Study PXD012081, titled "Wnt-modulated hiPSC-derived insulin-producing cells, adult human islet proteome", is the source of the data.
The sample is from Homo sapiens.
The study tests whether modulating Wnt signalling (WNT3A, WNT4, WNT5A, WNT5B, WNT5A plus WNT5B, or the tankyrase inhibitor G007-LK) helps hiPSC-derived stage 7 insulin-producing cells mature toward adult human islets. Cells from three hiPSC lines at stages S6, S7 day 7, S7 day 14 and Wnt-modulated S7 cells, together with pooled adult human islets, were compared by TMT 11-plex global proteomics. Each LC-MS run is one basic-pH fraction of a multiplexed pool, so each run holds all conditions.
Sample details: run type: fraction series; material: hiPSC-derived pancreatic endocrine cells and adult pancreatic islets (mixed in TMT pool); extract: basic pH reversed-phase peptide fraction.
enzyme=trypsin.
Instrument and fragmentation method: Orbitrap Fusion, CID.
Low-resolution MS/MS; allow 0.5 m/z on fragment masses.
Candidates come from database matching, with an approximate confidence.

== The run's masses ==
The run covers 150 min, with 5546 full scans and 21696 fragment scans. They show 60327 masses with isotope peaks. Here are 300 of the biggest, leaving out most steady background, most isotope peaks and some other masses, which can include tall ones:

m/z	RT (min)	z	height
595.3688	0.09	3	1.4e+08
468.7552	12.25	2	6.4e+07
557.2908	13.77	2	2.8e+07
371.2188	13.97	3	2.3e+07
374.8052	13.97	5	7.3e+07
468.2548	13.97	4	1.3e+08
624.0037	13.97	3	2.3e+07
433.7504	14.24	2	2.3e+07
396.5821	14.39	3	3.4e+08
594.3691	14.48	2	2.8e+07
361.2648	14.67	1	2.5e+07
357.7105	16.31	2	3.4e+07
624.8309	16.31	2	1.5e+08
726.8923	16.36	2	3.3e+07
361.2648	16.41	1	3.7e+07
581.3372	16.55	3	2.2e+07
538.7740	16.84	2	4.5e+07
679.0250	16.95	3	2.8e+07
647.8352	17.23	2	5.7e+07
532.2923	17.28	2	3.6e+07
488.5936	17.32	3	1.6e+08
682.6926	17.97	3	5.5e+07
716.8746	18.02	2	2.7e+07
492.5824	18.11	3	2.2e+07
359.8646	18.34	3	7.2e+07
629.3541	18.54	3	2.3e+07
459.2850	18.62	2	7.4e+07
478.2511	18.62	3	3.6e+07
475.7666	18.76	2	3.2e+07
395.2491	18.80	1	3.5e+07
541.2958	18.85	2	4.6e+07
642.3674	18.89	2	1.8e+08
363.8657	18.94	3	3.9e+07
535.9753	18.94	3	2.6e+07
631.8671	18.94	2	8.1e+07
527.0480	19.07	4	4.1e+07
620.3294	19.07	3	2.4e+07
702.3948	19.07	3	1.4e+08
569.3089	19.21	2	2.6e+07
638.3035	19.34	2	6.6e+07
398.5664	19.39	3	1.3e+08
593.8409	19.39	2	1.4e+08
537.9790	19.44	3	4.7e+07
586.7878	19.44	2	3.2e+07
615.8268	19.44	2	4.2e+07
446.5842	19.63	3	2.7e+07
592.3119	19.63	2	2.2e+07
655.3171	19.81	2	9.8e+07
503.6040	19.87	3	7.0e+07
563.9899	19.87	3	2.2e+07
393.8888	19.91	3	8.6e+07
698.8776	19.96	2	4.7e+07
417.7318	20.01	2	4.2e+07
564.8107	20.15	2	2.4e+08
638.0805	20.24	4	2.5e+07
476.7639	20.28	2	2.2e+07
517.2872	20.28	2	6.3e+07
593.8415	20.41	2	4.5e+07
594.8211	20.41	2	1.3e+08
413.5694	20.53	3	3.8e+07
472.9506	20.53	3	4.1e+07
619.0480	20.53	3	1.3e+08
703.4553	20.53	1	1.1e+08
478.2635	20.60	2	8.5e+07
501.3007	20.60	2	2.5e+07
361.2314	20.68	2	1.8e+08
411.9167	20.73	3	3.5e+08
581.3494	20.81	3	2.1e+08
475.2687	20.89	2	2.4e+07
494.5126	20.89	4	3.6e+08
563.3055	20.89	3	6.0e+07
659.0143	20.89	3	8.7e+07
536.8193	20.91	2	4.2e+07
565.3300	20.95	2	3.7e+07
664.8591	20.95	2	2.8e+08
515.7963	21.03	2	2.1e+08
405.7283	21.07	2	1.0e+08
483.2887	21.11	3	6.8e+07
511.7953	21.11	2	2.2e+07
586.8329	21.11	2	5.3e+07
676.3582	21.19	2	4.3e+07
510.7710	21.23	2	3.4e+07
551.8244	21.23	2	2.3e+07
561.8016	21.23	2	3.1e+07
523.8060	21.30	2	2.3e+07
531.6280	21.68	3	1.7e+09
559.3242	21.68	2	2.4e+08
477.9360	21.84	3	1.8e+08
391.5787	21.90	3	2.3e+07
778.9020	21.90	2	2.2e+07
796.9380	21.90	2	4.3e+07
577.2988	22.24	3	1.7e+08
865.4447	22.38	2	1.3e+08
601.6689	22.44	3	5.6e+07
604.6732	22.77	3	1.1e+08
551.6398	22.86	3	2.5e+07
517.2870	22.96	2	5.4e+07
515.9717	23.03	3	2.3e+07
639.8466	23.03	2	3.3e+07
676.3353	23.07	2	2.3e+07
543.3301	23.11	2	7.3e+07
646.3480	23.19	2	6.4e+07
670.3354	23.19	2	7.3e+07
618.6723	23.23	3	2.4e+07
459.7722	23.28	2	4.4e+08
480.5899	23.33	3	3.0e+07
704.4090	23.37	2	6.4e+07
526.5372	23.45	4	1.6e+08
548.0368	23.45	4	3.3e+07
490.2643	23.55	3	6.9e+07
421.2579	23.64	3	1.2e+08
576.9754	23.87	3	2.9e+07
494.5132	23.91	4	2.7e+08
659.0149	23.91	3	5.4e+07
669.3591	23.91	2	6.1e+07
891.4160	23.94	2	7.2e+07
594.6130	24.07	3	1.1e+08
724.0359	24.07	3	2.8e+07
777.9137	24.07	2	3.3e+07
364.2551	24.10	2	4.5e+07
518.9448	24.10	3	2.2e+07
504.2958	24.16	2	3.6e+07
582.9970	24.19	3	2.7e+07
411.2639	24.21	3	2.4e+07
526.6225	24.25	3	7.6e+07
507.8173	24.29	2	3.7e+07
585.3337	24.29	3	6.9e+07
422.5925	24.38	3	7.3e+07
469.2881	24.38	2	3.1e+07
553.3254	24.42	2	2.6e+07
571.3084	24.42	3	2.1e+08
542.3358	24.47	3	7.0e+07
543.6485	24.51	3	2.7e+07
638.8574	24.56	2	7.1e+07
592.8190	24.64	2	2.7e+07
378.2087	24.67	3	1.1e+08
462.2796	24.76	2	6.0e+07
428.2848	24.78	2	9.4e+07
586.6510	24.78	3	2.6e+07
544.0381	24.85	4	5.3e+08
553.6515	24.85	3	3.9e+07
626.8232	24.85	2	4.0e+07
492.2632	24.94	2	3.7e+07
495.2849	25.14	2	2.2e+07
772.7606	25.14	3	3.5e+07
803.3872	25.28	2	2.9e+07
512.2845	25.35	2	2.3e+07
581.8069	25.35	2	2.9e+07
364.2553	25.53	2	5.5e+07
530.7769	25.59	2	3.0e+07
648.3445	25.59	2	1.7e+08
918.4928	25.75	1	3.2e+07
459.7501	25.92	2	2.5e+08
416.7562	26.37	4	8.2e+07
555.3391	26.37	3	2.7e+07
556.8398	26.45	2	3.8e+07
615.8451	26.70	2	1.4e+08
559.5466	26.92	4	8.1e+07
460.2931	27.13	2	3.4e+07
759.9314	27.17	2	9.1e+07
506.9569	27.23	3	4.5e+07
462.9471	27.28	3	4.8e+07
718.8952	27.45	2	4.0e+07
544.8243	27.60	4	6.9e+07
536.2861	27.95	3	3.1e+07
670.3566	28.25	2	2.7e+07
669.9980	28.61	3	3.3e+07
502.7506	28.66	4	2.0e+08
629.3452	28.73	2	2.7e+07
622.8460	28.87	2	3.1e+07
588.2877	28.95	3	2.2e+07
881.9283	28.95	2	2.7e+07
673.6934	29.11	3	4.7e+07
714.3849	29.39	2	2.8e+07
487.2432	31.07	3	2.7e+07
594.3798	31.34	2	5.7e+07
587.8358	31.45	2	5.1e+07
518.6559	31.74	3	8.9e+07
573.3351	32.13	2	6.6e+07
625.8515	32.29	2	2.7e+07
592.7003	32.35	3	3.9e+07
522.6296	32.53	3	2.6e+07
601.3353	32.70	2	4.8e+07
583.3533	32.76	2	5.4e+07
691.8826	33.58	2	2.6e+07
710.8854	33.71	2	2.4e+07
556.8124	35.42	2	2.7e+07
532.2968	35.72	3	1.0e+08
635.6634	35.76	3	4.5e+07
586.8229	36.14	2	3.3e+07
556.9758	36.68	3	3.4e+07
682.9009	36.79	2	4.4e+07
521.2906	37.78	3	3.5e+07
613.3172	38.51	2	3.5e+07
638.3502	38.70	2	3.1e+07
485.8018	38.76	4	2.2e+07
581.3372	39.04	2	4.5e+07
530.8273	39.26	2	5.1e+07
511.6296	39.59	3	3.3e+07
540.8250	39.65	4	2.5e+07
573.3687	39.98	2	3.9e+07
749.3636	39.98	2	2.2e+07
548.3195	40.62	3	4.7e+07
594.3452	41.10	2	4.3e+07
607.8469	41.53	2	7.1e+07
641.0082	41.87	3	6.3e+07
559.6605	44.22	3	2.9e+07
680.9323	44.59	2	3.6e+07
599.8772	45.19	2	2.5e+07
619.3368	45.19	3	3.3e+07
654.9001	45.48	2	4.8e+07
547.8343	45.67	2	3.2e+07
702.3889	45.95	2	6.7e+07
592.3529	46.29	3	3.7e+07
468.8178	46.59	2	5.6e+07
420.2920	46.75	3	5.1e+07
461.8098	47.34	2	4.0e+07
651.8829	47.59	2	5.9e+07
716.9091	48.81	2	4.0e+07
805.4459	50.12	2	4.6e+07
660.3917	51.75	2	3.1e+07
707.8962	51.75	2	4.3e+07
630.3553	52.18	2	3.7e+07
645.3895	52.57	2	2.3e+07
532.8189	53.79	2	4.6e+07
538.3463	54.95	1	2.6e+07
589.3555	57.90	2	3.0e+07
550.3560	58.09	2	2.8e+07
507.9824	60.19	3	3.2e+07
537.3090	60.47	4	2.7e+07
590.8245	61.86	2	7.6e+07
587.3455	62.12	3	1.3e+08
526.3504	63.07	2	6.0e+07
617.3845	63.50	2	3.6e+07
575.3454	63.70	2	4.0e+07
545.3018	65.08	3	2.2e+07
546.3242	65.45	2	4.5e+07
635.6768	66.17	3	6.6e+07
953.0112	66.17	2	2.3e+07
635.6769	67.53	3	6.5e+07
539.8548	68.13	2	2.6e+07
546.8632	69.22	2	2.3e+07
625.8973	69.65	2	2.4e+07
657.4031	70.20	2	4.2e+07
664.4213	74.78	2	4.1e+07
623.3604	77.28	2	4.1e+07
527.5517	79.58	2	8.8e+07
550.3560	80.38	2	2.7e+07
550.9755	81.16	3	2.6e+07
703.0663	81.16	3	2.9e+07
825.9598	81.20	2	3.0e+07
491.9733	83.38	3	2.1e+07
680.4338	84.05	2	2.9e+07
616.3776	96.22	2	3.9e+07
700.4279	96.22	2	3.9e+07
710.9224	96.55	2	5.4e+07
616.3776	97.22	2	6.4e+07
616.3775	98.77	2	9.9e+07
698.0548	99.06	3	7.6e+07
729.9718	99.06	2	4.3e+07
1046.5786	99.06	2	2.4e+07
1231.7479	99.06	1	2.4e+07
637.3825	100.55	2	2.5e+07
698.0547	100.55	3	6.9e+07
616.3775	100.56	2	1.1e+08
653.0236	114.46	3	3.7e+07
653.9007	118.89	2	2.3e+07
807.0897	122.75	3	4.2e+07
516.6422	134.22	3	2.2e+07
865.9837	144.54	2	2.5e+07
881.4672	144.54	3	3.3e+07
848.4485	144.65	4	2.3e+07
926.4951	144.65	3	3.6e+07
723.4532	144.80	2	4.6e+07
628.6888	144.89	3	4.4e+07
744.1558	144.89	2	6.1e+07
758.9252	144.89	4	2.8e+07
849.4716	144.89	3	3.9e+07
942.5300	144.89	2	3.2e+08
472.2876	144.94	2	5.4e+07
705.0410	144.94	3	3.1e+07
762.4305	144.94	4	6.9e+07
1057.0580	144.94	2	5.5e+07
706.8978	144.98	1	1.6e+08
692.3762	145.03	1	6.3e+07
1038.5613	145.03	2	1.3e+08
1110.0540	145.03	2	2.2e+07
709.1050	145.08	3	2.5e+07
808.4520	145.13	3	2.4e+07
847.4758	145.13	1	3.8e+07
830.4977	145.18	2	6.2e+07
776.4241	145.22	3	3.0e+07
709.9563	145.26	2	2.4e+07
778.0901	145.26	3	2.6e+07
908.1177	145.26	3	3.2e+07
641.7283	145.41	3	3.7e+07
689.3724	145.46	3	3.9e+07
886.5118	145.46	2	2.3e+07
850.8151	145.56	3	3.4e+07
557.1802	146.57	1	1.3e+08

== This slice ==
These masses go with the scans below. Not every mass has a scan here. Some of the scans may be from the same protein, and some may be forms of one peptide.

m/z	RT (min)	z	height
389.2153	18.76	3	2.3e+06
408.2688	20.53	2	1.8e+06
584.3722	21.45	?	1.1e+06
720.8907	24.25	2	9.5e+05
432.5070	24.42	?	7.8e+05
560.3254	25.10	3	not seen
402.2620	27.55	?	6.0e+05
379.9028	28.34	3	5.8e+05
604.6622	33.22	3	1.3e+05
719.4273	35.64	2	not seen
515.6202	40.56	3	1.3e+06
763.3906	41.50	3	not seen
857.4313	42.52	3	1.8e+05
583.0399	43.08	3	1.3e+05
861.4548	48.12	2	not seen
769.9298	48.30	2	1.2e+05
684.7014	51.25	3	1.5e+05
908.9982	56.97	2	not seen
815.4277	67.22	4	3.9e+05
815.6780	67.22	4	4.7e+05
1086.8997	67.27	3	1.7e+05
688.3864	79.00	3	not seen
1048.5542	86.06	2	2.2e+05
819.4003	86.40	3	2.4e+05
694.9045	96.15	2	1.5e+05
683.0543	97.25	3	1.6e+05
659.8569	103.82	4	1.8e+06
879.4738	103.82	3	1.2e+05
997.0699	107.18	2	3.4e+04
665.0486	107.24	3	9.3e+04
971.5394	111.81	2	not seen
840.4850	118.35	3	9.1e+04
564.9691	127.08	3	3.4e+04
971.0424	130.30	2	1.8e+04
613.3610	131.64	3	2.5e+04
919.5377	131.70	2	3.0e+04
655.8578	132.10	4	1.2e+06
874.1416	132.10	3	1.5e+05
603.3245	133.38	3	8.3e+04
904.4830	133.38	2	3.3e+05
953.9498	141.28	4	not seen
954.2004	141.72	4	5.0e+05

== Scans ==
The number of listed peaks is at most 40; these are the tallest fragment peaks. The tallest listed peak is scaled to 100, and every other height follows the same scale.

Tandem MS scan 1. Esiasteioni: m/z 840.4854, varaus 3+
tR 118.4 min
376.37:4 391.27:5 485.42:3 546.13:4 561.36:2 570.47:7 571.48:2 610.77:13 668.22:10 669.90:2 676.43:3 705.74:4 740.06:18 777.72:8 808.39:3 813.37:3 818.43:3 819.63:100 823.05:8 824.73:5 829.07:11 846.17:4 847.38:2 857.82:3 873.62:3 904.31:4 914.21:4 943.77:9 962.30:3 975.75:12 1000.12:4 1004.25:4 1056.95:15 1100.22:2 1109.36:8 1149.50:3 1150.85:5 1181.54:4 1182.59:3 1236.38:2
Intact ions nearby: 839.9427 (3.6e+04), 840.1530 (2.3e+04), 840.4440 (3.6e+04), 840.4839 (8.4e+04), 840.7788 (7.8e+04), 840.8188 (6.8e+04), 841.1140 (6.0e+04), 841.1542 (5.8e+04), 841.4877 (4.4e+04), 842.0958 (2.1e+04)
Matched peaks:
376.37 y1
570.47 y3
610.77 y6 2+
668.22 y7 2+
904.31 y9 2+
1004.25 y11 2+
1109.36 y13 2+
740.06 y13 3+
777.72 y14 3+
975.75 b12 2+
571.48 y3 M+1
Call: [Acetyl]-M[Oxidation]LPLSIK[TMT6plex]DDEYK[TMT6plex]PPK[TMT6plex] - near certain, 99%

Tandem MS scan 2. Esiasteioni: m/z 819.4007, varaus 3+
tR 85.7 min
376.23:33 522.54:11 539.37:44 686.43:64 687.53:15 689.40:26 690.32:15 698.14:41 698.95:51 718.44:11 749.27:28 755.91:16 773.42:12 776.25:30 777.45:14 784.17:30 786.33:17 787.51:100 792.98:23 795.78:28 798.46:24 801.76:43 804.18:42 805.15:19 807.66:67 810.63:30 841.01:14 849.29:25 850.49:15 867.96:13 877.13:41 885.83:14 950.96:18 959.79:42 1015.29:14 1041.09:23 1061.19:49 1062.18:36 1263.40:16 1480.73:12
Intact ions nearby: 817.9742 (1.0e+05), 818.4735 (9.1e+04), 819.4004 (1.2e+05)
Matched peaks:
376.23 y1
539.37 y2
686.43 y3
849.29 y4
698.14 y9 2+
749.27 y10 2+
841.01 y12 2+
689.40 b4
776.25 b5
804.18 b13 2+
885.83 b14 2+
959.79 b15 2+
1041.09 b16 2+
877.13 b14-H2O 2+
687.53 y3 M+1
690.32 b4 M+1
Call: [TMT6plex]-GLEC[Carbamidomethyl]SPSTPTM[Oxidation]NSYFYK[TMT6plex] - near certain, 99%

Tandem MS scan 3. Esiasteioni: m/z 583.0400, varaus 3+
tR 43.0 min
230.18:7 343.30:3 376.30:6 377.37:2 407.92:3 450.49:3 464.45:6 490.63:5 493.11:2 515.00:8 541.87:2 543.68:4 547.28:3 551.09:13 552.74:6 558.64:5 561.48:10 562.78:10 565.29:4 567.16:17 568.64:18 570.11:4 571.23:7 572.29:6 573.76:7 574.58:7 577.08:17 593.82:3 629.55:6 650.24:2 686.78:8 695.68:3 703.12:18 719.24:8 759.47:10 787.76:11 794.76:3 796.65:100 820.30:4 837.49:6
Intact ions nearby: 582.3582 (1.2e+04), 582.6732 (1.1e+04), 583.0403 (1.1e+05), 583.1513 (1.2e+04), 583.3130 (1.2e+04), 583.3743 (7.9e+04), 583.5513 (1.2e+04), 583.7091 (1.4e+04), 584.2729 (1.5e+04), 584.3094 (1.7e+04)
Matched peaks:
376.30 y1
561.48 y3
703.12 y10 2+
343.30 b1
464.45 b5 2+
515.00 b6 2+
629.55 b9 2+
686.78 b10 2+
796.65 b4-H2O
577.08 p-H2O 3+
Call: [TMT6plex]-LGGK[TMT6plex]LTGTANK[TMT6plex] - near certain, 99%

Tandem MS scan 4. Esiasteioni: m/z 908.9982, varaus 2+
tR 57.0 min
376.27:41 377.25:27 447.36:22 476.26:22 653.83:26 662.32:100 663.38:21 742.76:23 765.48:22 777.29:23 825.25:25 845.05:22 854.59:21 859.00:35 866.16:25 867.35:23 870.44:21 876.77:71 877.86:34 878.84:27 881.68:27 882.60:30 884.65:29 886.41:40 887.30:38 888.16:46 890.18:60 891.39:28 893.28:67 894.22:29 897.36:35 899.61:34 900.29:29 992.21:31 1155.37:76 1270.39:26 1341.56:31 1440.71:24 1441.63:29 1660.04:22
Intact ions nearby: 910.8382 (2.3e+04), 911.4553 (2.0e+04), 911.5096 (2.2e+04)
Matched peaks:
376.27 y1
777.29 y5
992.21 y7
1155.37 y8
1270.39 y9
1341.56 y10
1440.71 y11
476.26 b2
662.32 b4
825.25 b5
1441.63 b11
899.61 p-H2O 2+
663.38 b4 M+1
Call: [TMT6plex]-FVADYSQSNTVK[TMT6plex] - near certain, 99%

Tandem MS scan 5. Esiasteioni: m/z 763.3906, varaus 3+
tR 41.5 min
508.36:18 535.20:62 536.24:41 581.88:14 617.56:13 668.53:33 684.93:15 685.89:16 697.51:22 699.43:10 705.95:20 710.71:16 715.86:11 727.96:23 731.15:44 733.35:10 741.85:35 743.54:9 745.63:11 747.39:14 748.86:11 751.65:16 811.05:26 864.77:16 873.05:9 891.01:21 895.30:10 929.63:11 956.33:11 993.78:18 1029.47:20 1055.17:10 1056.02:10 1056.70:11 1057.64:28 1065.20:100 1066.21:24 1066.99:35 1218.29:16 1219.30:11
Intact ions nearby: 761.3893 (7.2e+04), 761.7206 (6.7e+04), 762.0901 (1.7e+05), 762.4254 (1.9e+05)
Matched peaks:
508.36 y4
668.53 y5
895.30 y7
581.88 b9 2+
617.56 b10 2+
697.51 b11 2+
811.05 b13 2+
891.01 b14 2+
1057.64 b17 2+
Call: [TMT6plex]-VREVFGSGTAC[Carbamidomethyl]QVC[Carbamidomethyl]PVHR - very likely, 90%

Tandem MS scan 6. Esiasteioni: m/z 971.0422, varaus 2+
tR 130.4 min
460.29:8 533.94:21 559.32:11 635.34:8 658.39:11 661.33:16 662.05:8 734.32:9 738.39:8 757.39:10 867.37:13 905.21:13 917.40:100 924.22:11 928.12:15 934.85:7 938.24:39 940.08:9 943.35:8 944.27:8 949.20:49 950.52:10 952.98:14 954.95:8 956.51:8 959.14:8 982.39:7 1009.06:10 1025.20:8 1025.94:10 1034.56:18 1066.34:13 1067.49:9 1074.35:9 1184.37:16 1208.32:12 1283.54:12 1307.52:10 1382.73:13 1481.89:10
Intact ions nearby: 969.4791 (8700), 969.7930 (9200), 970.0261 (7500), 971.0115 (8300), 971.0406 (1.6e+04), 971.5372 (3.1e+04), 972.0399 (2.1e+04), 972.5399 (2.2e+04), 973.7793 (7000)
Matched peaks:
867.37 y5
982.39 y6
1184.37 y8
1283.54 y9
1382.73 y10
1481.89 y11
460.29 b2
559.32 b3
658.39 b4
757.39 b5
1074.35 b8
Call: [TMT6plex]-MVVVVSDDYLQSK[TMT6plex] - near certain, 99%

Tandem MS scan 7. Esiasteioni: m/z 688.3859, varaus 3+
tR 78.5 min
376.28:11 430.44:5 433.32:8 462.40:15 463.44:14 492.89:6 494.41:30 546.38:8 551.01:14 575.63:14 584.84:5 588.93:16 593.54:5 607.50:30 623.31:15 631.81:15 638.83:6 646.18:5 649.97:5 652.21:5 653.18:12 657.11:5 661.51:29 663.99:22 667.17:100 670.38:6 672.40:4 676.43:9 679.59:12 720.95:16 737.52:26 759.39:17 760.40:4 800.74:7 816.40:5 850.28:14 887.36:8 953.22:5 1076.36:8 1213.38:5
Matched peaks:
376.28 y1
623.31 y3
737.52 y4
850.28 y5
494.41 b6 2+
551.01 b7 2+
607.50 b8 2+
663.99 b9 2+
720.95 b10 2+
Call: [TMT6plex]-RIM[Oxidation]PEDIIINC[Carbamidomethyl]SK[TMT6plex] - near certain, 99%

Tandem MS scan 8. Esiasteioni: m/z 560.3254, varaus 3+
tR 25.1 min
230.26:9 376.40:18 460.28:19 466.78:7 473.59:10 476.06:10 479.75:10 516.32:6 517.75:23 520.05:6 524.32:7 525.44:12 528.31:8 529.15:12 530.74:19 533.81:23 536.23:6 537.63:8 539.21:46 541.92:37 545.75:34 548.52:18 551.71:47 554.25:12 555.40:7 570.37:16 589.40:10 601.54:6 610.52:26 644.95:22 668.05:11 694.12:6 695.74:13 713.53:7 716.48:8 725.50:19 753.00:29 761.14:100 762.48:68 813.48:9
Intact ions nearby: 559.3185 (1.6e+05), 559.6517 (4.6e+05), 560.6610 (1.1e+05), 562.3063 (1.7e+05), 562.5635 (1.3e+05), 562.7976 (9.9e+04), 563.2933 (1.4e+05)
Relative to scan 1, the neutral mass is about 840.48 Da lighter. Recurring here: scan 1's y1, y3, y6 2+ and y7 2+.
Matched peaks:
376.40 y1
473.59 y2
570.37 y3
545.75 y5 2+
610.52 y6 2+
668.05 y7 2+
460.28 b2
589.40 b3
601.54 y6-H2O 2+
Call: [TMT6plex]-DDEYK[TMT6plex]PPK[TMT6plex] - near certain, 99%

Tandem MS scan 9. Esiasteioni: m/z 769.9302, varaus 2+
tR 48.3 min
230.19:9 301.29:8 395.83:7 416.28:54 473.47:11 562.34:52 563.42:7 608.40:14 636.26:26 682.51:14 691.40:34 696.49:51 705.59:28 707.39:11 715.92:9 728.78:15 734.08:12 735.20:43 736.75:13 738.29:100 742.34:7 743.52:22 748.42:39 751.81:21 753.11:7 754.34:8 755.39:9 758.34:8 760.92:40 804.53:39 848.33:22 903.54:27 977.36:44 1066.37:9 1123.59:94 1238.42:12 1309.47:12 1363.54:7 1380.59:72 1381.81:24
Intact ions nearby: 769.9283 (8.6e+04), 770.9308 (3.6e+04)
Matched peaks:
562.34 y3
691.40 y4
804.53 y5
903.54 y6
1066.37 y7
1123.59 y8
1238.42 y9
301.29 b1
416.28 b2
473.47 b3
636.26 b4
735.20 b5
848.33 b6
977.36 b7
696.49 b9 2+
608.40 a4
707.39 a5
760.92 p-H2O 2+
563.42 y3 M+1
Call: [TMT6plex]-ADGYVLEGK[TMT6plex]E - near certain, 99%

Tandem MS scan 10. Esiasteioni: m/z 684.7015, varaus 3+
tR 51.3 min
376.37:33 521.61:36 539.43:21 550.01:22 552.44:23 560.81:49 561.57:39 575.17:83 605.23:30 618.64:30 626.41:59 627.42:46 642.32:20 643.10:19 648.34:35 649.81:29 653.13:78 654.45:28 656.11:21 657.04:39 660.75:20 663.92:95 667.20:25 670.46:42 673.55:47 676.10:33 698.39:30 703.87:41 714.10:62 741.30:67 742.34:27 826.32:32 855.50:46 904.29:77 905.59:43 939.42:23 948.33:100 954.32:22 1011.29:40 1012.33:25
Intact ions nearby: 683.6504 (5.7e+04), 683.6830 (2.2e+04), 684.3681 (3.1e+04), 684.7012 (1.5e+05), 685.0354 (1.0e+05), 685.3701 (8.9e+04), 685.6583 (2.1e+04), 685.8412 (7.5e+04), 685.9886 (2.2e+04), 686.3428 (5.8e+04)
Matched peaks:
376.37 y1
539.43 y2
626.41 y3
741.30 y4
904.29 y5
550.01 y7 2+
855.50 y13 2+
698.39 b5
826.32 b6
954.32 b7
575.17 b9 2+
656.11 b10 2+
714.10 b11 2+
742.34 y4 M+1
Call: [TMT6plex]-IGNLAQQGHYDSYK[TMT6plex] - near certain, 99%

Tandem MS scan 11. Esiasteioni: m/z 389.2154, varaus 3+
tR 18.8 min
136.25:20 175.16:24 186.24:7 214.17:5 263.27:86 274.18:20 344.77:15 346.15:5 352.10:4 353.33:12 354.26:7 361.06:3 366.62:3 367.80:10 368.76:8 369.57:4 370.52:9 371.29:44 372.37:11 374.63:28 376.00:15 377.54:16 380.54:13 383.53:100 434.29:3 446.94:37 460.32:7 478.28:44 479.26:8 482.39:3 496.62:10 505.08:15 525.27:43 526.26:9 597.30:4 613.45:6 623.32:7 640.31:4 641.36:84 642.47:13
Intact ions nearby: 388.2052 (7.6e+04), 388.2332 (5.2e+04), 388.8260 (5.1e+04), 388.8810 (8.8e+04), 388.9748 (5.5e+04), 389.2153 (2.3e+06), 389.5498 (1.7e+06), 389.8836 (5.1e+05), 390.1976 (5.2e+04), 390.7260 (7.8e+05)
Matched peaks:
175.16 y1
274.18 y2
525.27 y4
263.27 y4 2+
344.77 y5 2+
478.28 b2
641.36 b3
446.94 b5 2+
496.62 b6 2+
460.32 b2-H2O
623.32 b3-H2O
613.45 a3
383.53 p-H2O 3+
479.26 b2 M+1
526.26 y4 M+1
642.47 b3 M+1
Call: [TMT6plex]-FTYHNVR - near certain, 98%

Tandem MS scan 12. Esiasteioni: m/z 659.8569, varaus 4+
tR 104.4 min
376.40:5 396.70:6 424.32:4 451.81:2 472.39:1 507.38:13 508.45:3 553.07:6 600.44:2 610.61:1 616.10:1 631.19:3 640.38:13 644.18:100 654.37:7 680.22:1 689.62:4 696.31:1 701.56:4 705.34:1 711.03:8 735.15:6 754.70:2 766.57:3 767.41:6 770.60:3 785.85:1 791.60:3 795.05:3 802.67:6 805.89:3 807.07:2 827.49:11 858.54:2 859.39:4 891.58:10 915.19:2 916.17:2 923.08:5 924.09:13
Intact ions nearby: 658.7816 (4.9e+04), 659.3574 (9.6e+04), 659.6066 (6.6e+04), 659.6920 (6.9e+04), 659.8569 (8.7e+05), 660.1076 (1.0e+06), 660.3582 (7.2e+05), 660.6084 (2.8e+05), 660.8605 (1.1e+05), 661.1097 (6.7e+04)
Matched peaks:
376.40 y1
507.38 y2
654.37 y3
791.60 y4
553.07 y7 2+
802.67 b10 2+
711.03 b14 3+
827.49 b5-NH3
508.45 y2 M+1
Call: [TMT6plex]-LEQM[Oxidation]PSK[TMT6plex]EDAIEHFMK[TMT6plex] - near certain, 99%

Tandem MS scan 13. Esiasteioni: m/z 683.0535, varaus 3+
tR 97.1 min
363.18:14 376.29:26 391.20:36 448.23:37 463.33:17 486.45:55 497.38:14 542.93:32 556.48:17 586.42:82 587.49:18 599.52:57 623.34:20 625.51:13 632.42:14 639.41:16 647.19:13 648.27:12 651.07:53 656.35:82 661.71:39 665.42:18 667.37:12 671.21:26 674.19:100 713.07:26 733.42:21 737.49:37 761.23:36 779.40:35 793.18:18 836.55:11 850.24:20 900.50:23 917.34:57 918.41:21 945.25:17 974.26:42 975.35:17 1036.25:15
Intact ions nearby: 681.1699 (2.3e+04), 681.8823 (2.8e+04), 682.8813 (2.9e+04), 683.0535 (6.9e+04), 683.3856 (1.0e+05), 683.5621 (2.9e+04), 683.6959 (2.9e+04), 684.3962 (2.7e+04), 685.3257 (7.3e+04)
Relative to scan 7, this peptide measures about 16.00 Da lighter. Shared peaks include scan 7's y1, y3, y4 and y5. Shifted by that mass, divided by the ion's charge: scan 7's b6 2+ to 486.45, b7 2+ to 542.93, b8 2+ to 599.52, b9 2+ to 656.35, b10 2+ to 713.07.
Matched peaks:
376.29 y1
463.33 y2
623.34 y3
737.49 y4
850.24 y5
486.45 b6 2+
542.93 b7 2+
599.52 b8 2+
656.35 b9 2+
713.07 b10 2+
793.18 b11 2+
836.55 b12 2+
Call: [TMT6plex]-RIMPEDIIINC[Carbamidomethyl]SK[TMT6plex] - near certain, 99%

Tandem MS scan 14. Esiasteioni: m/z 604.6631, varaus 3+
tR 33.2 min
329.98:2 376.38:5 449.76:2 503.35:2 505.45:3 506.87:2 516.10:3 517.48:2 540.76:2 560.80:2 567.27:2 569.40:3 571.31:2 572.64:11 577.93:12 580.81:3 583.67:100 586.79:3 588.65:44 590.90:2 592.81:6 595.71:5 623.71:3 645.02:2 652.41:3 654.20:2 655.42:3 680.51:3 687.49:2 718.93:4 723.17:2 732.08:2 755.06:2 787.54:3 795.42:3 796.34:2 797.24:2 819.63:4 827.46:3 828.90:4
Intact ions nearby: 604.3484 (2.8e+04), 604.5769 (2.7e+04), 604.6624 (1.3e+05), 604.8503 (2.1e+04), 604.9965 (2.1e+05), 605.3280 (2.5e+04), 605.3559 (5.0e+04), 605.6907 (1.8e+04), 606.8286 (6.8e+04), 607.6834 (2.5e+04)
Matched peaks:
655.42 b7 2+
819.63 b10 2+
Call: [TMT6plex]-K[TMT6plex]VM[Oxidation]EAFEQAER - very likely, 90%

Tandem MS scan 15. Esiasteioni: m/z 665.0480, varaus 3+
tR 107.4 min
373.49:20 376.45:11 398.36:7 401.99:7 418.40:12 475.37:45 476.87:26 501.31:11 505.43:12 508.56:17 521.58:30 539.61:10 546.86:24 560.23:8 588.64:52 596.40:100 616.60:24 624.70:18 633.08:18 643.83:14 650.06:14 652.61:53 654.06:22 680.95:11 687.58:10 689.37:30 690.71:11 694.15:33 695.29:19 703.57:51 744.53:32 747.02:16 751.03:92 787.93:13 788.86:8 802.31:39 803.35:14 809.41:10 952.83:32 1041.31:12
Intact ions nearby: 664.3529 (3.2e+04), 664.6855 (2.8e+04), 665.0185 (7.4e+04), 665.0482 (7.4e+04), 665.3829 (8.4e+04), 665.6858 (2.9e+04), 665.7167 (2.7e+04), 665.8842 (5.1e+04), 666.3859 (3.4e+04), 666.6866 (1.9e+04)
Matched peaks:
373.49 y3
501.31 y4
588.64 y5
687.58 y6
744.53 y7
521.58 y10 2+
539.61 b3
652.61 b4
952.83 b7
654.06 b11 2+
703.57 b12 2+
747.02 b13 2+
560.23 b9-H2O 2+
616.60 b10-H2O 2+
802.31 b14-H2O 2+
398.36 a2
624.70 a4
Call: [TMT6plex]-PVLIGNEPSLGVSQPTR - near certain, 99%

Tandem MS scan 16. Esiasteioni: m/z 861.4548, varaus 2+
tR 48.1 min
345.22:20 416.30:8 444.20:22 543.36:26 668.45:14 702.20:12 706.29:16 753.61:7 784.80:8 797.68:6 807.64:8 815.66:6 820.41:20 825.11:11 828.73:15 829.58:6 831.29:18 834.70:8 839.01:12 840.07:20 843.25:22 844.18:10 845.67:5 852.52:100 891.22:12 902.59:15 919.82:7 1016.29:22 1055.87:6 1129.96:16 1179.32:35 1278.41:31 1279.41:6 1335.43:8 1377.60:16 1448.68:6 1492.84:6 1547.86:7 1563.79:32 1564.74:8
Matched peaks:
831.29 y7
902.59 y8
1016.29 y9
1179.32 y10
1278.41 y11
1377.60 y12
345.22 b1
444.20 b2
543.36 b3
706.29 b4
820.41 b5
891.22 b6
1335.43 b10
1448.68 b11
1547.86 b12
852.52 p-H2O 2+
1279.41 y11 M+1
Call: [TMT6plex]-DVVYNASNNELVR - near certain, 99%

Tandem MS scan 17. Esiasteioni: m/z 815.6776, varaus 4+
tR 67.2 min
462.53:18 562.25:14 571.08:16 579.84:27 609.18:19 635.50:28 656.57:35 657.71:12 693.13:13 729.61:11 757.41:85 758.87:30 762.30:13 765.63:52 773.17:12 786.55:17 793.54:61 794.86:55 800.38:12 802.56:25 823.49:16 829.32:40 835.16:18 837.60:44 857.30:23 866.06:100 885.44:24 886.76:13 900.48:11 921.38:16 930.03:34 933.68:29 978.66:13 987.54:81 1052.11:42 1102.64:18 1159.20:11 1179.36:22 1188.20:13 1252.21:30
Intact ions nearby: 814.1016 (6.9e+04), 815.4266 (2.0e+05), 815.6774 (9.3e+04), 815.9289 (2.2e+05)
Matched peaks:
793.54 y13 2+
930.03 y16 2+
987.54 y17 2+
1052.11 y18 2+
1102.64 y19 2+
1188.20 y21 2+
835.16 y22 3+
885.44 b6
794.86 b13 2+
978.66 y17-H2O 2+
757.41 y7 or b5
1252.21 y22 2+ or b20 2+
Call: [TMT6plex]-EPSITQGNTEDQ[Deamidated]GSGPSETK[TMT6plex]PVVSISR - likely, 70%; or [TMT6plex]-EPSITQGN[Deamidated]TEDQGSGPSETK[TMT6plex]PVVSISR - long shot, 10%; or [TMT6plex]-EPSITQGNTEDQGSGPSETK[TMT6plex]PVVSISR picked at isotope +1 - long shot, 5%

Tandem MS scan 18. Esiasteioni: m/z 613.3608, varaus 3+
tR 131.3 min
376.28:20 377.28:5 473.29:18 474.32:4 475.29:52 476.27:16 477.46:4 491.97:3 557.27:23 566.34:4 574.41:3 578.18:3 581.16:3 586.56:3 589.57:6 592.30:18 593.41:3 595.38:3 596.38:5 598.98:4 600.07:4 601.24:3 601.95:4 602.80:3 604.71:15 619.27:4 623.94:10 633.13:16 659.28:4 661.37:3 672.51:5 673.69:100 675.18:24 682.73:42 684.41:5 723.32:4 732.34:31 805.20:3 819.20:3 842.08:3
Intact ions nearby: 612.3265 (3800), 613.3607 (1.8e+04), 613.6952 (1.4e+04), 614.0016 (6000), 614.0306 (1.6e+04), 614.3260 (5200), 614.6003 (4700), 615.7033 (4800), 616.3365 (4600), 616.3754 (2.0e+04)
Matched peaks:
376.28 y1
475.29 y2
574.41 y3
661.37 y4
619.27 b3
633.13 b9 2+
682.73 b10 2+
732.34 b11 2+
557.27 y3-NH3
623.94 b9-H2O 2+
673.69 b10-H2O 2+
377.28 y1 M+1
476.27 y2 M+1
Call: [TMT6plex]-YIISLDQDSVVK[TMT6plex] - near certain, 99%

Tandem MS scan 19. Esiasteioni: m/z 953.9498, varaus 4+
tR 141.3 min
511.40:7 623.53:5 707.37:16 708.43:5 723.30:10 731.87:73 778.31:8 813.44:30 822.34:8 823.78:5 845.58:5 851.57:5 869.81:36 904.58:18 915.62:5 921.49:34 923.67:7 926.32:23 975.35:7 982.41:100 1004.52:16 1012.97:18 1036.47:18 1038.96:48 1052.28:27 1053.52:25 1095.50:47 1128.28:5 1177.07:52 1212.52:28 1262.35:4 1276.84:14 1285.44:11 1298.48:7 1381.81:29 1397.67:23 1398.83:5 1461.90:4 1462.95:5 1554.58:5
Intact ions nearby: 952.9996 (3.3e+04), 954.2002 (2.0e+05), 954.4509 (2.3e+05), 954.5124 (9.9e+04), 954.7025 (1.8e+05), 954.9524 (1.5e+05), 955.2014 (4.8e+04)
Matched peaks:
707.37 y5
778.31 y6
1212.52 y21 2+
921.49 y24 3+
1128.28 y29 3+
723.30 b4
822.34 b5
1052.28 b7
1262.35 b9
1036.47 y8-H2O
708.43 y5 M+1
Call: [TMT6plex]-NSEYVTEPIQAYIIPSGDAHQSEYIAPC[Carbamidomethyl]DC[Carbamidomethyl]R - very likely, 90%

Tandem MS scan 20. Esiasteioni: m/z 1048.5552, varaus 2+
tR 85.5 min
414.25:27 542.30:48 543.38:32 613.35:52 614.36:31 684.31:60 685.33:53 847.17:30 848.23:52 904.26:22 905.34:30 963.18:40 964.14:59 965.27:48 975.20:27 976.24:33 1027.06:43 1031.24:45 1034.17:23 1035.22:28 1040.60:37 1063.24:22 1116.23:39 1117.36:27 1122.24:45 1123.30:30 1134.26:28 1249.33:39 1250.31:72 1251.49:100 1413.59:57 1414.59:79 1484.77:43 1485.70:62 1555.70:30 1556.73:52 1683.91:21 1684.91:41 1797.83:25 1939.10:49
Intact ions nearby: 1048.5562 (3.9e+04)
Matched peaks:
963.18 y9
1034.17 y10
1249.33 y13
414.25 b2
542.30 b3
613.35 b4
684.31 b5
847.17 b6
904.26 b7
975.20 b8
Call: [TMT6plex]-ALQAAYGASAPSMTSATLR - near certain, 99%

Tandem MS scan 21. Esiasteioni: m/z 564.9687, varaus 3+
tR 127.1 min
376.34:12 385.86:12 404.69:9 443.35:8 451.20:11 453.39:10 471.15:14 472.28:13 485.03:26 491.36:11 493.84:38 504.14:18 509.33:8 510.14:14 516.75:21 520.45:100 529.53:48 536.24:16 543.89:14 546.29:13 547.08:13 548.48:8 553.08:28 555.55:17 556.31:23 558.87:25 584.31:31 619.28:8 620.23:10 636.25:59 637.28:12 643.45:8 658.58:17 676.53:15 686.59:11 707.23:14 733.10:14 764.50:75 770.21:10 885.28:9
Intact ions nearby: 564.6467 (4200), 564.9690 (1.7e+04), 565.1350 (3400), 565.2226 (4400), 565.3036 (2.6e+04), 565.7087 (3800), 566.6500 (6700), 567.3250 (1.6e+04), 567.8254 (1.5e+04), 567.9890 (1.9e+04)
Matched peaks:
451.20 y3
636.25 y5
707.23 y6
404.69 y7 2+
555.55 y9 2+
471.15 b2
584.31 b3
770.21 b4
885.28 b5
493.84 b6 2+
529.53 b7 2+
686.59 b10 2+
764.50 b11 2+
619.28 y5-NH3
520.45 b7-H2O 2+
556.31 a3
637.28 y5 M+1
Call: [TMT6plex]-LQIWDTAGQERF - likely, 75%; or [TMT6plex]-IQLWDTAGQERF - long shot, 10%; or [TMT6plex]-LQLWDTAGQERF - long shot, 10%
Leucine and isoleucine cannot be told apart here.

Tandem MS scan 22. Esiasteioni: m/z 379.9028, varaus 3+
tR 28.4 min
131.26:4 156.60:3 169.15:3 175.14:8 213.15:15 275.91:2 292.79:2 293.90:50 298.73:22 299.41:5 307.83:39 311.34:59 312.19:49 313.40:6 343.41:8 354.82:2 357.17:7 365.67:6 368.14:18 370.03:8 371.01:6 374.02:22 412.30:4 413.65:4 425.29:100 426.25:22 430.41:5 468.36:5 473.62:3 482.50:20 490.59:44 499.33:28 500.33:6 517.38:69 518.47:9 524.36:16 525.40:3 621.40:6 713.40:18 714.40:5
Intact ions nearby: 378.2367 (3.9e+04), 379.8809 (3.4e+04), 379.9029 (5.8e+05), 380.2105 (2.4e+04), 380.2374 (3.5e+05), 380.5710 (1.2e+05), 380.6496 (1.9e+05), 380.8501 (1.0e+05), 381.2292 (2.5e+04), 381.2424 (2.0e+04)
Matched peaks:
175.14 y1
312.19 y2
156.60 y2 2+
425.29 y3
213.15 y3 2+
524.36 y4
621.40 y5
311.34 y5 2+
354.82 y6 2+
343.41 b1
430.41 b2
517.38 b3
307.83 b4 2+
713.40 b5
357.17 b5 2+
482.50 b7 2+
412.30 b2-H2O
499.33 b3-H2O
298.73 b4-H2O 2+
374.02 p-H2O 3+
426.25 y3 M+1
500.33 b3-H2O M+1
518.47 b3 M+1
525.40 y4 M+1
714.40 b5 M+1
Call: [TMT6plex]-LSSPVLHR - near certain, 99%

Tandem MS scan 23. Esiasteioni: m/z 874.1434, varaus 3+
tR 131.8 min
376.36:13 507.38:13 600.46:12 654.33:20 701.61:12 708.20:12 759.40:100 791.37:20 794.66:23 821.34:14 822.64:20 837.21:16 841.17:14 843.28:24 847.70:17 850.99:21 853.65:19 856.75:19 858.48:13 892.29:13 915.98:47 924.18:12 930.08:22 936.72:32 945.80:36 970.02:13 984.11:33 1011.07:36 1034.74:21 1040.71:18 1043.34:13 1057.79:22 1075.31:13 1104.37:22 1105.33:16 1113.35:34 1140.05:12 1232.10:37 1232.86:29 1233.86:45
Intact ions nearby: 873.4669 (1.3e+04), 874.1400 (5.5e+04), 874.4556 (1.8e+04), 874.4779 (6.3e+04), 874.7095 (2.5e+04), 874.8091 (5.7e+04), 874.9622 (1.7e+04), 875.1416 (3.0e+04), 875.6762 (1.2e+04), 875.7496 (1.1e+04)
Compared with scan 12, this peptide measures about 15.99 Da lighter. The peaks in common include scan 12's y1, y2, y3 and y4. Shifted by that mass, divided by the ion's charge: scan 12's b10 2+ to 794.66.
Matched peaks:
376.36 y1
507.38 y2
654.33 y3
791.37 y4
1104.37 y7
853.65 y10 2+
945.80 y12 2+
1011.07 y13 2+
1075.31 y14 2+
1140.05 y15 2+
600.46 b3
701.61 b8 2+
759.40 b9 2+
794.66 b10 2+
850.99 b11 2+
915.98 b12 2+
984.11 b13 2+
1057.79 b14 2+
1105.33 y7 M+1
Call: [TMT6plex]-LEQMPSK[TMT6plex]EDAIEHFMK[TMT6plex] - near certain, 99%

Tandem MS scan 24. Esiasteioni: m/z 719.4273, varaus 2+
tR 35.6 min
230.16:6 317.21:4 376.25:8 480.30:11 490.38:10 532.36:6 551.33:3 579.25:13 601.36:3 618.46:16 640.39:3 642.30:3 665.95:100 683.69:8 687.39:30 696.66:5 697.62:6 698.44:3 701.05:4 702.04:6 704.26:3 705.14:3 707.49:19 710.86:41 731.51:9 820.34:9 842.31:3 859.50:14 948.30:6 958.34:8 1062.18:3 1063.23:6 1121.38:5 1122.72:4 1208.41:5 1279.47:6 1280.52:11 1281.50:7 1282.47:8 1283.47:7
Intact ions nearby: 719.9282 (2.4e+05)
Matched peaks:
376.25 y1
490.38 y2
618.46 y3
731.51 y4
859.50 y5
958.34 y6
317.21 b1
480.30 b2
579.25 b3
707.49 b4
820.34 b5
601.36 y3-NH3
551.33 a3
710.86 p-H2O 2+
Call: [TMT6plex]-SYVQIQNK[TMT6plex] - near certain, 99%

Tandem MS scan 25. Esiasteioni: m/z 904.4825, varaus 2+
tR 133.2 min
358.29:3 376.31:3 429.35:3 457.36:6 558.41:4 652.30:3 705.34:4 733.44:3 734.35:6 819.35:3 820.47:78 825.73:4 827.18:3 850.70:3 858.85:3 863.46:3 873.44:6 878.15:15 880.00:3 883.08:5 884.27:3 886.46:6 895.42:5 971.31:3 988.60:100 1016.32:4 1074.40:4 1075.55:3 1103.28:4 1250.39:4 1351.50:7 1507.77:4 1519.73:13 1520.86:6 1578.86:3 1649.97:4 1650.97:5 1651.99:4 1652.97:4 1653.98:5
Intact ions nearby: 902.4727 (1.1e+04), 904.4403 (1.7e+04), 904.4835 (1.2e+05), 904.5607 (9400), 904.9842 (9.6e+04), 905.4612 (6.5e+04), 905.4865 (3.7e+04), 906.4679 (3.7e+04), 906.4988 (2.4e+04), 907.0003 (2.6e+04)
Matched peaks:
988.60 y9
1351.50 y12
1507.77 y14
358.29 b2
457.36 b3
558.41 b4
705.34 b5
820.47 b6
873.44 y8-H2O
429.35 a3
895.42 p-H2O 2+
Call: [TMT6plex]-AGVTFDPVC[Carbamidomethyl]LSGISR - near certain, 99%

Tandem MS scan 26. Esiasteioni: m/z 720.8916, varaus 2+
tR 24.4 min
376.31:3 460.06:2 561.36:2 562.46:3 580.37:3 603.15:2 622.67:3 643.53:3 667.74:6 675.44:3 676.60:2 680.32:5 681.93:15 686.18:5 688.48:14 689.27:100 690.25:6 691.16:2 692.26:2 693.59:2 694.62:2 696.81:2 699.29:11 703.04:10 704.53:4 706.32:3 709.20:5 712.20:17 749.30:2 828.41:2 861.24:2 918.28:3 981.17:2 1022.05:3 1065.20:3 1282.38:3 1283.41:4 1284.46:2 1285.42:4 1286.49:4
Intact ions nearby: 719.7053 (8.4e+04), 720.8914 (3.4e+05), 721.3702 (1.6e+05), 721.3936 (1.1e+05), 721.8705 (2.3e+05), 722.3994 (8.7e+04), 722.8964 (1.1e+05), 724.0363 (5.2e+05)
Matched peaks:
376.31 y1
580.37 y3
561.36 b3
675.44 b4
861.24 b6
562.46 y3-H2O
712.20 p-H2O 2+
Call: [TMT6plex]-TETNGEFGK[TMT6plex] - likely, 80%

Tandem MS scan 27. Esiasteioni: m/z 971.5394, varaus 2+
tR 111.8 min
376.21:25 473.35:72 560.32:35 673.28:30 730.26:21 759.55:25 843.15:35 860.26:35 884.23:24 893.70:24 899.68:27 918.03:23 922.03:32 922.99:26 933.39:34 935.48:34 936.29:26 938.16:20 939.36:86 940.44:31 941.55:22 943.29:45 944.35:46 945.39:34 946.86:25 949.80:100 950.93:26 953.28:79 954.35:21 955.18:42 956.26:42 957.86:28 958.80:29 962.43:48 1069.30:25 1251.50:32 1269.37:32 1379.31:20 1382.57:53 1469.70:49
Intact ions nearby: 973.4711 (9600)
Matched peaks:
376.21 y1
473.35 y2
560.32 y3
673.28 y4
759.55 b5
1069.30 b7
1269.37 b9
1382.57 b10
1469.70 b11
1251.50 b9-H2O
962.43 p-H2O 2+
Call: [TMT6plex]-ESGQQYFSIISPK[TMT6plex] - near certain, 99%

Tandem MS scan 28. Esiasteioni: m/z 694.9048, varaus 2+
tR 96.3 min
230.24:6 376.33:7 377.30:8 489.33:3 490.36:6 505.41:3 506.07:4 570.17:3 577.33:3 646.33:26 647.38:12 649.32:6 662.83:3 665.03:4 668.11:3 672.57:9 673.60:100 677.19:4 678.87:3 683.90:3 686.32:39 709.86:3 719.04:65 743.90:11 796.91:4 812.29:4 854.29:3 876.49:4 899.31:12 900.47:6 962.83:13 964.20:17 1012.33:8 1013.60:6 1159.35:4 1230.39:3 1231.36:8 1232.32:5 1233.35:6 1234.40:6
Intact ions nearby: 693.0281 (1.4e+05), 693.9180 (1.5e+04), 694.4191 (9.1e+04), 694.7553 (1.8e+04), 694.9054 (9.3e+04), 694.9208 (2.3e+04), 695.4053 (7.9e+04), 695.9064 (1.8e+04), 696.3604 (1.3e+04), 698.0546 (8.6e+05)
Matched peaks:
376.33 y1
489.33 y2
649.32 y3
899.31 y5
377.30 b1
490.36 b2
577.33 b3
900.47 b5
1013.60 b6
686.32 p-H2O 2+
Call: [TMT6plex]-FISYC[Carbamidomethyl]LK[TMT6plex] - near certain, 99%

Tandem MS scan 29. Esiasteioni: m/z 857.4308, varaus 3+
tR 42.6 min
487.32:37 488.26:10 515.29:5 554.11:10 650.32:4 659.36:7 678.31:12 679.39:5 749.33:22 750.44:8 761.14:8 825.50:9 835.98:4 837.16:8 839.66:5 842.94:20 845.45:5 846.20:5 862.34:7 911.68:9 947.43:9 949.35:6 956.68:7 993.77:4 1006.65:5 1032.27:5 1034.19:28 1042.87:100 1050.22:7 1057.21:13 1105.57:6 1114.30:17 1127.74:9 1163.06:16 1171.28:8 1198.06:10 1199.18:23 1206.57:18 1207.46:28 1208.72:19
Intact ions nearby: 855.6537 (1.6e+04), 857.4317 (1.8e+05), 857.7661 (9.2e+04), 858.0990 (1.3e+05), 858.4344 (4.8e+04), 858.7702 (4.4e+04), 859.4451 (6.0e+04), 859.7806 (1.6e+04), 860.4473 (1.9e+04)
Matched peaks:
487.32 y5
659.36 y7
554.11 y10 2+
761.14 y14 2+
911.68 y17 2+
1057.21 y20 2+
1114.30 y21 2+
515.29 b3
678.31 b4
749.33 b5
862.34 b6
949.35 b7
956.68 b15 2+
1042.87 b17 2+
1127.74 b19 2+
1163.06 b20 2+
845.45 b6-NH3
650.32 a4
947.43 y18 2+ or b15-H2O 2+
488.26 y5 M+1
679.39 b4 M+1
750.44 b5 M+1
Call: [TMT6plex]-NNGYAISTPTSEQYRGDGIAAR - near certain, 99%

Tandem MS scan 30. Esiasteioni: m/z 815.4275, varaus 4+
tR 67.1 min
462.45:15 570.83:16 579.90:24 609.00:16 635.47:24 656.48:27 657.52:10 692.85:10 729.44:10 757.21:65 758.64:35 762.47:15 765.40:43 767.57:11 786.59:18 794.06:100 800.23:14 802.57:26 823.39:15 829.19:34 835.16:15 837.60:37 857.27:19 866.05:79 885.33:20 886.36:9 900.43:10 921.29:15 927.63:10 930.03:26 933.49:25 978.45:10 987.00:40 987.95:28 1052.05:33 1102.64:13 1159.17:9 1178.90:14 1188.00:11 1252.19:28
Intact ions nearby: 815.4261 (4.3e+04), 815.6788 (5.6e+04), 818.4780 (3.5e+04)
Matched peaks:
987.00 y17 2+
1159.17 y20 2+
1188.00 y21 2+
885.33 b6
837.60 b14 2+
757.21 y7 or b5
765.40 b12 2+ or y12 2+
886.36 b6 M+1
Call: [TMT6plex]-EPSITQGNTEDQGSGPSETK[TMT6plex]PVVSISR - very likely, 90%

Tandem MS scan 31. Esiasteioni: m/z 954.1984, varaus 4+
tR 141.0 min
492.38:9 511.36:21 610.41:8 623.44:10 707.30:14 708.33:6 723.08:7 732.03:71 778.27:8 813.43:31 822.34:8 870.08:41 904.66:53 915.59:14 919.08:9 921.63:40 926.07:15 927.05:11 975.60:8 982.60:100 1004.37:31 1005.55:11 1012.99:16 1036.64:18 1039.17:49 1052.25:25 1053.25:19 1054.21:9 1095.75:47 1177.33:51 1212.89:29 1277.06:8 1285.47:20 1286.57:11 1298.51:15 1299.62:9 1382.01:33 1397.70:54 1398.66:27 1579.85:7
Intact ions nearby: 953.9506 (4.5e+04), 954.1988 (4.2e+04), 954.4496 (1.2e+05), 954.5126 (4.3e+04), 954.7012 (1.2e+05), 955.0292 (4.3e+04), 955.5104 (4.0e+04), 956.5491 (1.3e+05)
Matched peaks:
610.41 y4
707.30 y5
778.27 y6
1277.06 y22 2+
1382.01 y24 2+
921.63 y24 3+
822.34 b5
732.03 b11 2+
813.43 b12 2+
870.08 b13 2+
708.33 y5 M+1
Call: [TMT6plex]-NSEYVTEPIQ[Deamidated]AYIIPSGDAHQSEYIAPC[Carbamidomethyl]DC[Carbamidomethyl]R - long shot, 35%; or [TMT6plex]-NSEYVTEPIQAYIIPSGDAHQ[Deamidated]SEYIAPC[Carbamidomethyl]DC[Carbamidomethyl]R - long shot, 15%; or [TMT6plex]-N[Deamidated]SEYVTEPIQAYIIPSGDAHQSEYIAPC[Carbamidomethyl]DC[Carbamidomethyl]R - long shot, 15%; or [TMT6plex]-NSEYVTEPIQAYIIPSGDAHQSEYIAPC[Carbamidomethyl]DC[Carbamidomethyl]R picked at isotope +1 - long shot, 10%

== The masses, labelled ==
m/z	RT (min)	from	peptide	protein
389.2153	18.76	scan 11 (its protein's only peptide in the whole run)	[TMT6plex]-FTYHNVR	SSH3 (rests on one peptide)
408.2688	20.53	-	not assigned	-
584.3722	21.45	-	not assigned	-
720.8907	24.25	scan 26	[TMT6plex]-TETNGEFGK[TMT6plex] (uncertain)	HNRNPK, if the peptide is right
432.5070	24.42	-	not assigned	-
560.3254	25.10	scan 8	[TMT6plex]-DDEYK[TMT6plex]PPK[TMT6plex]	SLC30A7
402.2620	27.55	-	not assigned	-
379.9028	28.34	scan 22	[TMT6plex]-LSSPVLHR	DBN1
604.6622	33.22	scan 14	[TMT6plex]-K[TMT6plex]VM[Oxidation]EAFEQAER	BCKDHA
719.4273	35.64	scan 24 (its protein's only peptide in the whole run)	[TMT6plex]-SYVQIQNK[TMT6plex]	NRDE2 (rests on one peptide)
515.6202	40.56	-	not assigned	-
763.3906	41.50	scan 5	[TMT6plex]-VREVFGSGTAC[Carbamidomethyl]QVC[Carbamidomethyl]PVHR	BCAT2
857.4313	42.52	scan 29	[TMT6plex]-NNGYAISTPTSEQYRGDGIAAR	BCKDHA
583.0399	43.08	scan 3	[TMT6plex]-LGGK[TMT6plex]LTGTANK[TMT6plex]	PARP1
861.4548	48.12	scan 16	[TMT6plex]-DVVYNASNNELVR	RPS8
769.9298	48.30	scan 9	[TMT6plex]-ADGYVLEGK[TMT6plex]E	RPS8
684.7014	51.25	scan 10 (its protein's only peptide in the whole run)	[TMT6plex]-IGNLAQQGHYDSYK[TMT6plex]	PAX9 (rests on one peptide)
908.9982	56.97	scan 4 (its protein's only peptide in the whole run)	[TMT6plex]-FVADYSQSNTVK[TMT6plex]	SLC25A44 (rests on one peptide)
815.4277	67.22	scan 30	[TMT6plex]-EPSITQGNTEDQGSGPSETK[TMT6plex]PVVSISR	COG2
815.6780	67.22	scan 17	[TMT6plex]-EPSITQGNTEDQ[Deamidated]GSGPSETK[TMT6plex]PVVSISR (modification uncertain)	COG2
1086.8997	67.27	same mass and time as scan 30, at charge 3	[TMT6plex]-EPSITQGNTEDQGSGPSETK[TMT6plex]PVVSISR	COG2
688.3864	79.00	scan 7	[TMT6plex]-RIM[Oxidation]PEDIIINC[Carbamidomethyl]SK[TMT6plex]	TOP1
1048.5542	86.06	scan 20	[TMT6plex]-ALQAAYGASAPSMTSATLR	AKR7A3
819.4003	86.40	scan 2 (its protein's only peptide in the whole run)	[TMT6plex]-GLEC[Carbamidomethyl]SPSTPTM[Oxidation]NSYFYK[TMT6plex]	VAC14 (rests on one peptide)
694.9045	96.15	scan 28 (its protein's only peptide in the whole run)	[TMT6plex]-FISYC[Carbamidomethyl]LK[TMT6plex]	BUB1 (rests on one peptide)
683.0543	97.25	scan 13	[TMT6plex]-RIMPEDIIINC[Carbamidomethyl]SK[TMT6plex]	TOP1
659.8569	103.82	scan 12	[TMT6plex]-LEQM[Oxidation]PSK[TMT6plex]EDAIEHFMK[TMT6plex]	PARP1
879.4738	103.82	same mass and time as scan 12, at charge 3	[TMT6plex]-LEQM[Oxidation]PSK[TMT6plex]EDAIEHFMK[TMT6plex]	PARP1
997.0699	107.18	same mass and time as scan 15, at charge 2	[TMT6plex]-PVLIGNEPSLGVSQPTR	BCAT2
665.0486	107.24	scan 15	[TMT6plex]-PVLIGNEPSLGVSQPTR	BCAT2
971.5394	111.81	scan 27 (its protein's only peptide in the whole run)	[TMT6plex]-ESGQQYFSIISPK[TMT6plex]	C1orf50 (rests on one peptide)
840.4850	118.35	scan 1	[Acetyl]-M[Oxidation]LPLSIK[TMT6plex]DDEYK[TMT6plex]PPK[TMT6plex]	SLC30A7
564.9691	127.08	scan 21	[TMT6plex]-LQIWDTAGQERF (I or L uncertain)	RAB1A (or a close relative)
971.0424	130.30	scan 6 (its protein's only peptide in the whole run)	[TMT6plex]-MVVVVSDDYLQSK[TMT6plex]	MYD88 (rests on one peptide)
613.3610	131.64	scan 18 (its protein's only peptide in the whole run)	[TMT6plex]-YIISLDQDSVVK[TMT6plex]	PTGFRN (rests on one peptide)
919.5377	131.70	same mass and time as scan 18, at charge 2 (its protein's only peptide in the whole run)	[TMT6plex]-YIISLDQDSVVK[TMT6plex]	PTGFRN (rests on one peptide)
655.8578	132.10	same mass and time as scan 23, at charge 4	[TMT6plex]-LEQMPSK[TMT6plex]EDAIEHFMK[TMT6plex]	PARP1
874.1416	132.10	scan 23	[TMT6plex]-LEQMPSK[TMT6plex]EDAIEHFMK[TMT6plex]	PARP1
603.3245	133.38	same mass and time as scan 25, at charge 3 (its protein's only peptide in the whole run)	[TMT6plex]-AGVTFDPVC[Carbamidomethyl]LSGISR	PGGHG (rests on one peptide)
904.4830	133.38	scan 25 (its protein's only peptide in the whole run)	[TMT6plex]-AGVTFDPVC[Carbamidomethyl]LSGISR	PGGHG (rests on one peptide)
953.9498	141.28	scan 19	[TMT6plex]-NSEYVTEPIQAYIIPSGDAHQSEYIAPC[Carbamidomethyl]DC[Carbamidomethyl]R	XPNPEP1
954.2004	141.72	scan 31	[TMT6plex]-NSEYVTEPIQ[Deamidated]AYIIPSGDAHQSEYIAPC[Carbamidomethyl]DC[Carbamidomethyl]R (only a guess)	XPNPEP1, if the peptide is right

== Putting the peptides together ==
- Scans 1 and 8: 2 peptides of Zinc transporter 7 (SLC30A7, Q8NEW0). These scans cover residues 1-15 of its 376 residues.
- Scans 3, 12 and 23: 2 peptides of Poly [ADP-ribose] polymerase 1 (PARP1, P09874). These scans cover residues 415-425 and 601-616 of its 1014 residues.
- Scans 5 and 15: 2 peptides of Branched-chain-amino-acid aminotransferase, mitochondrial (BCAT2, O15382). These scans cover residues 171-187 and 332-349 of its 392 residues.
- Scans 9 and 16: 2 peptides of Small ribosomal subunit protein eS8 (RPS8, P62241). These scans cover residues 80-92 and 185-194 of its 208 residues.
- Scans 14 and 29: 2 peptides of 2-oxoisovalerate dehydrogenase subunit alpha, mitochondrial (BCKDHA, P12694). These scans cover residues 266-287 and 389-399 of its 445 residues.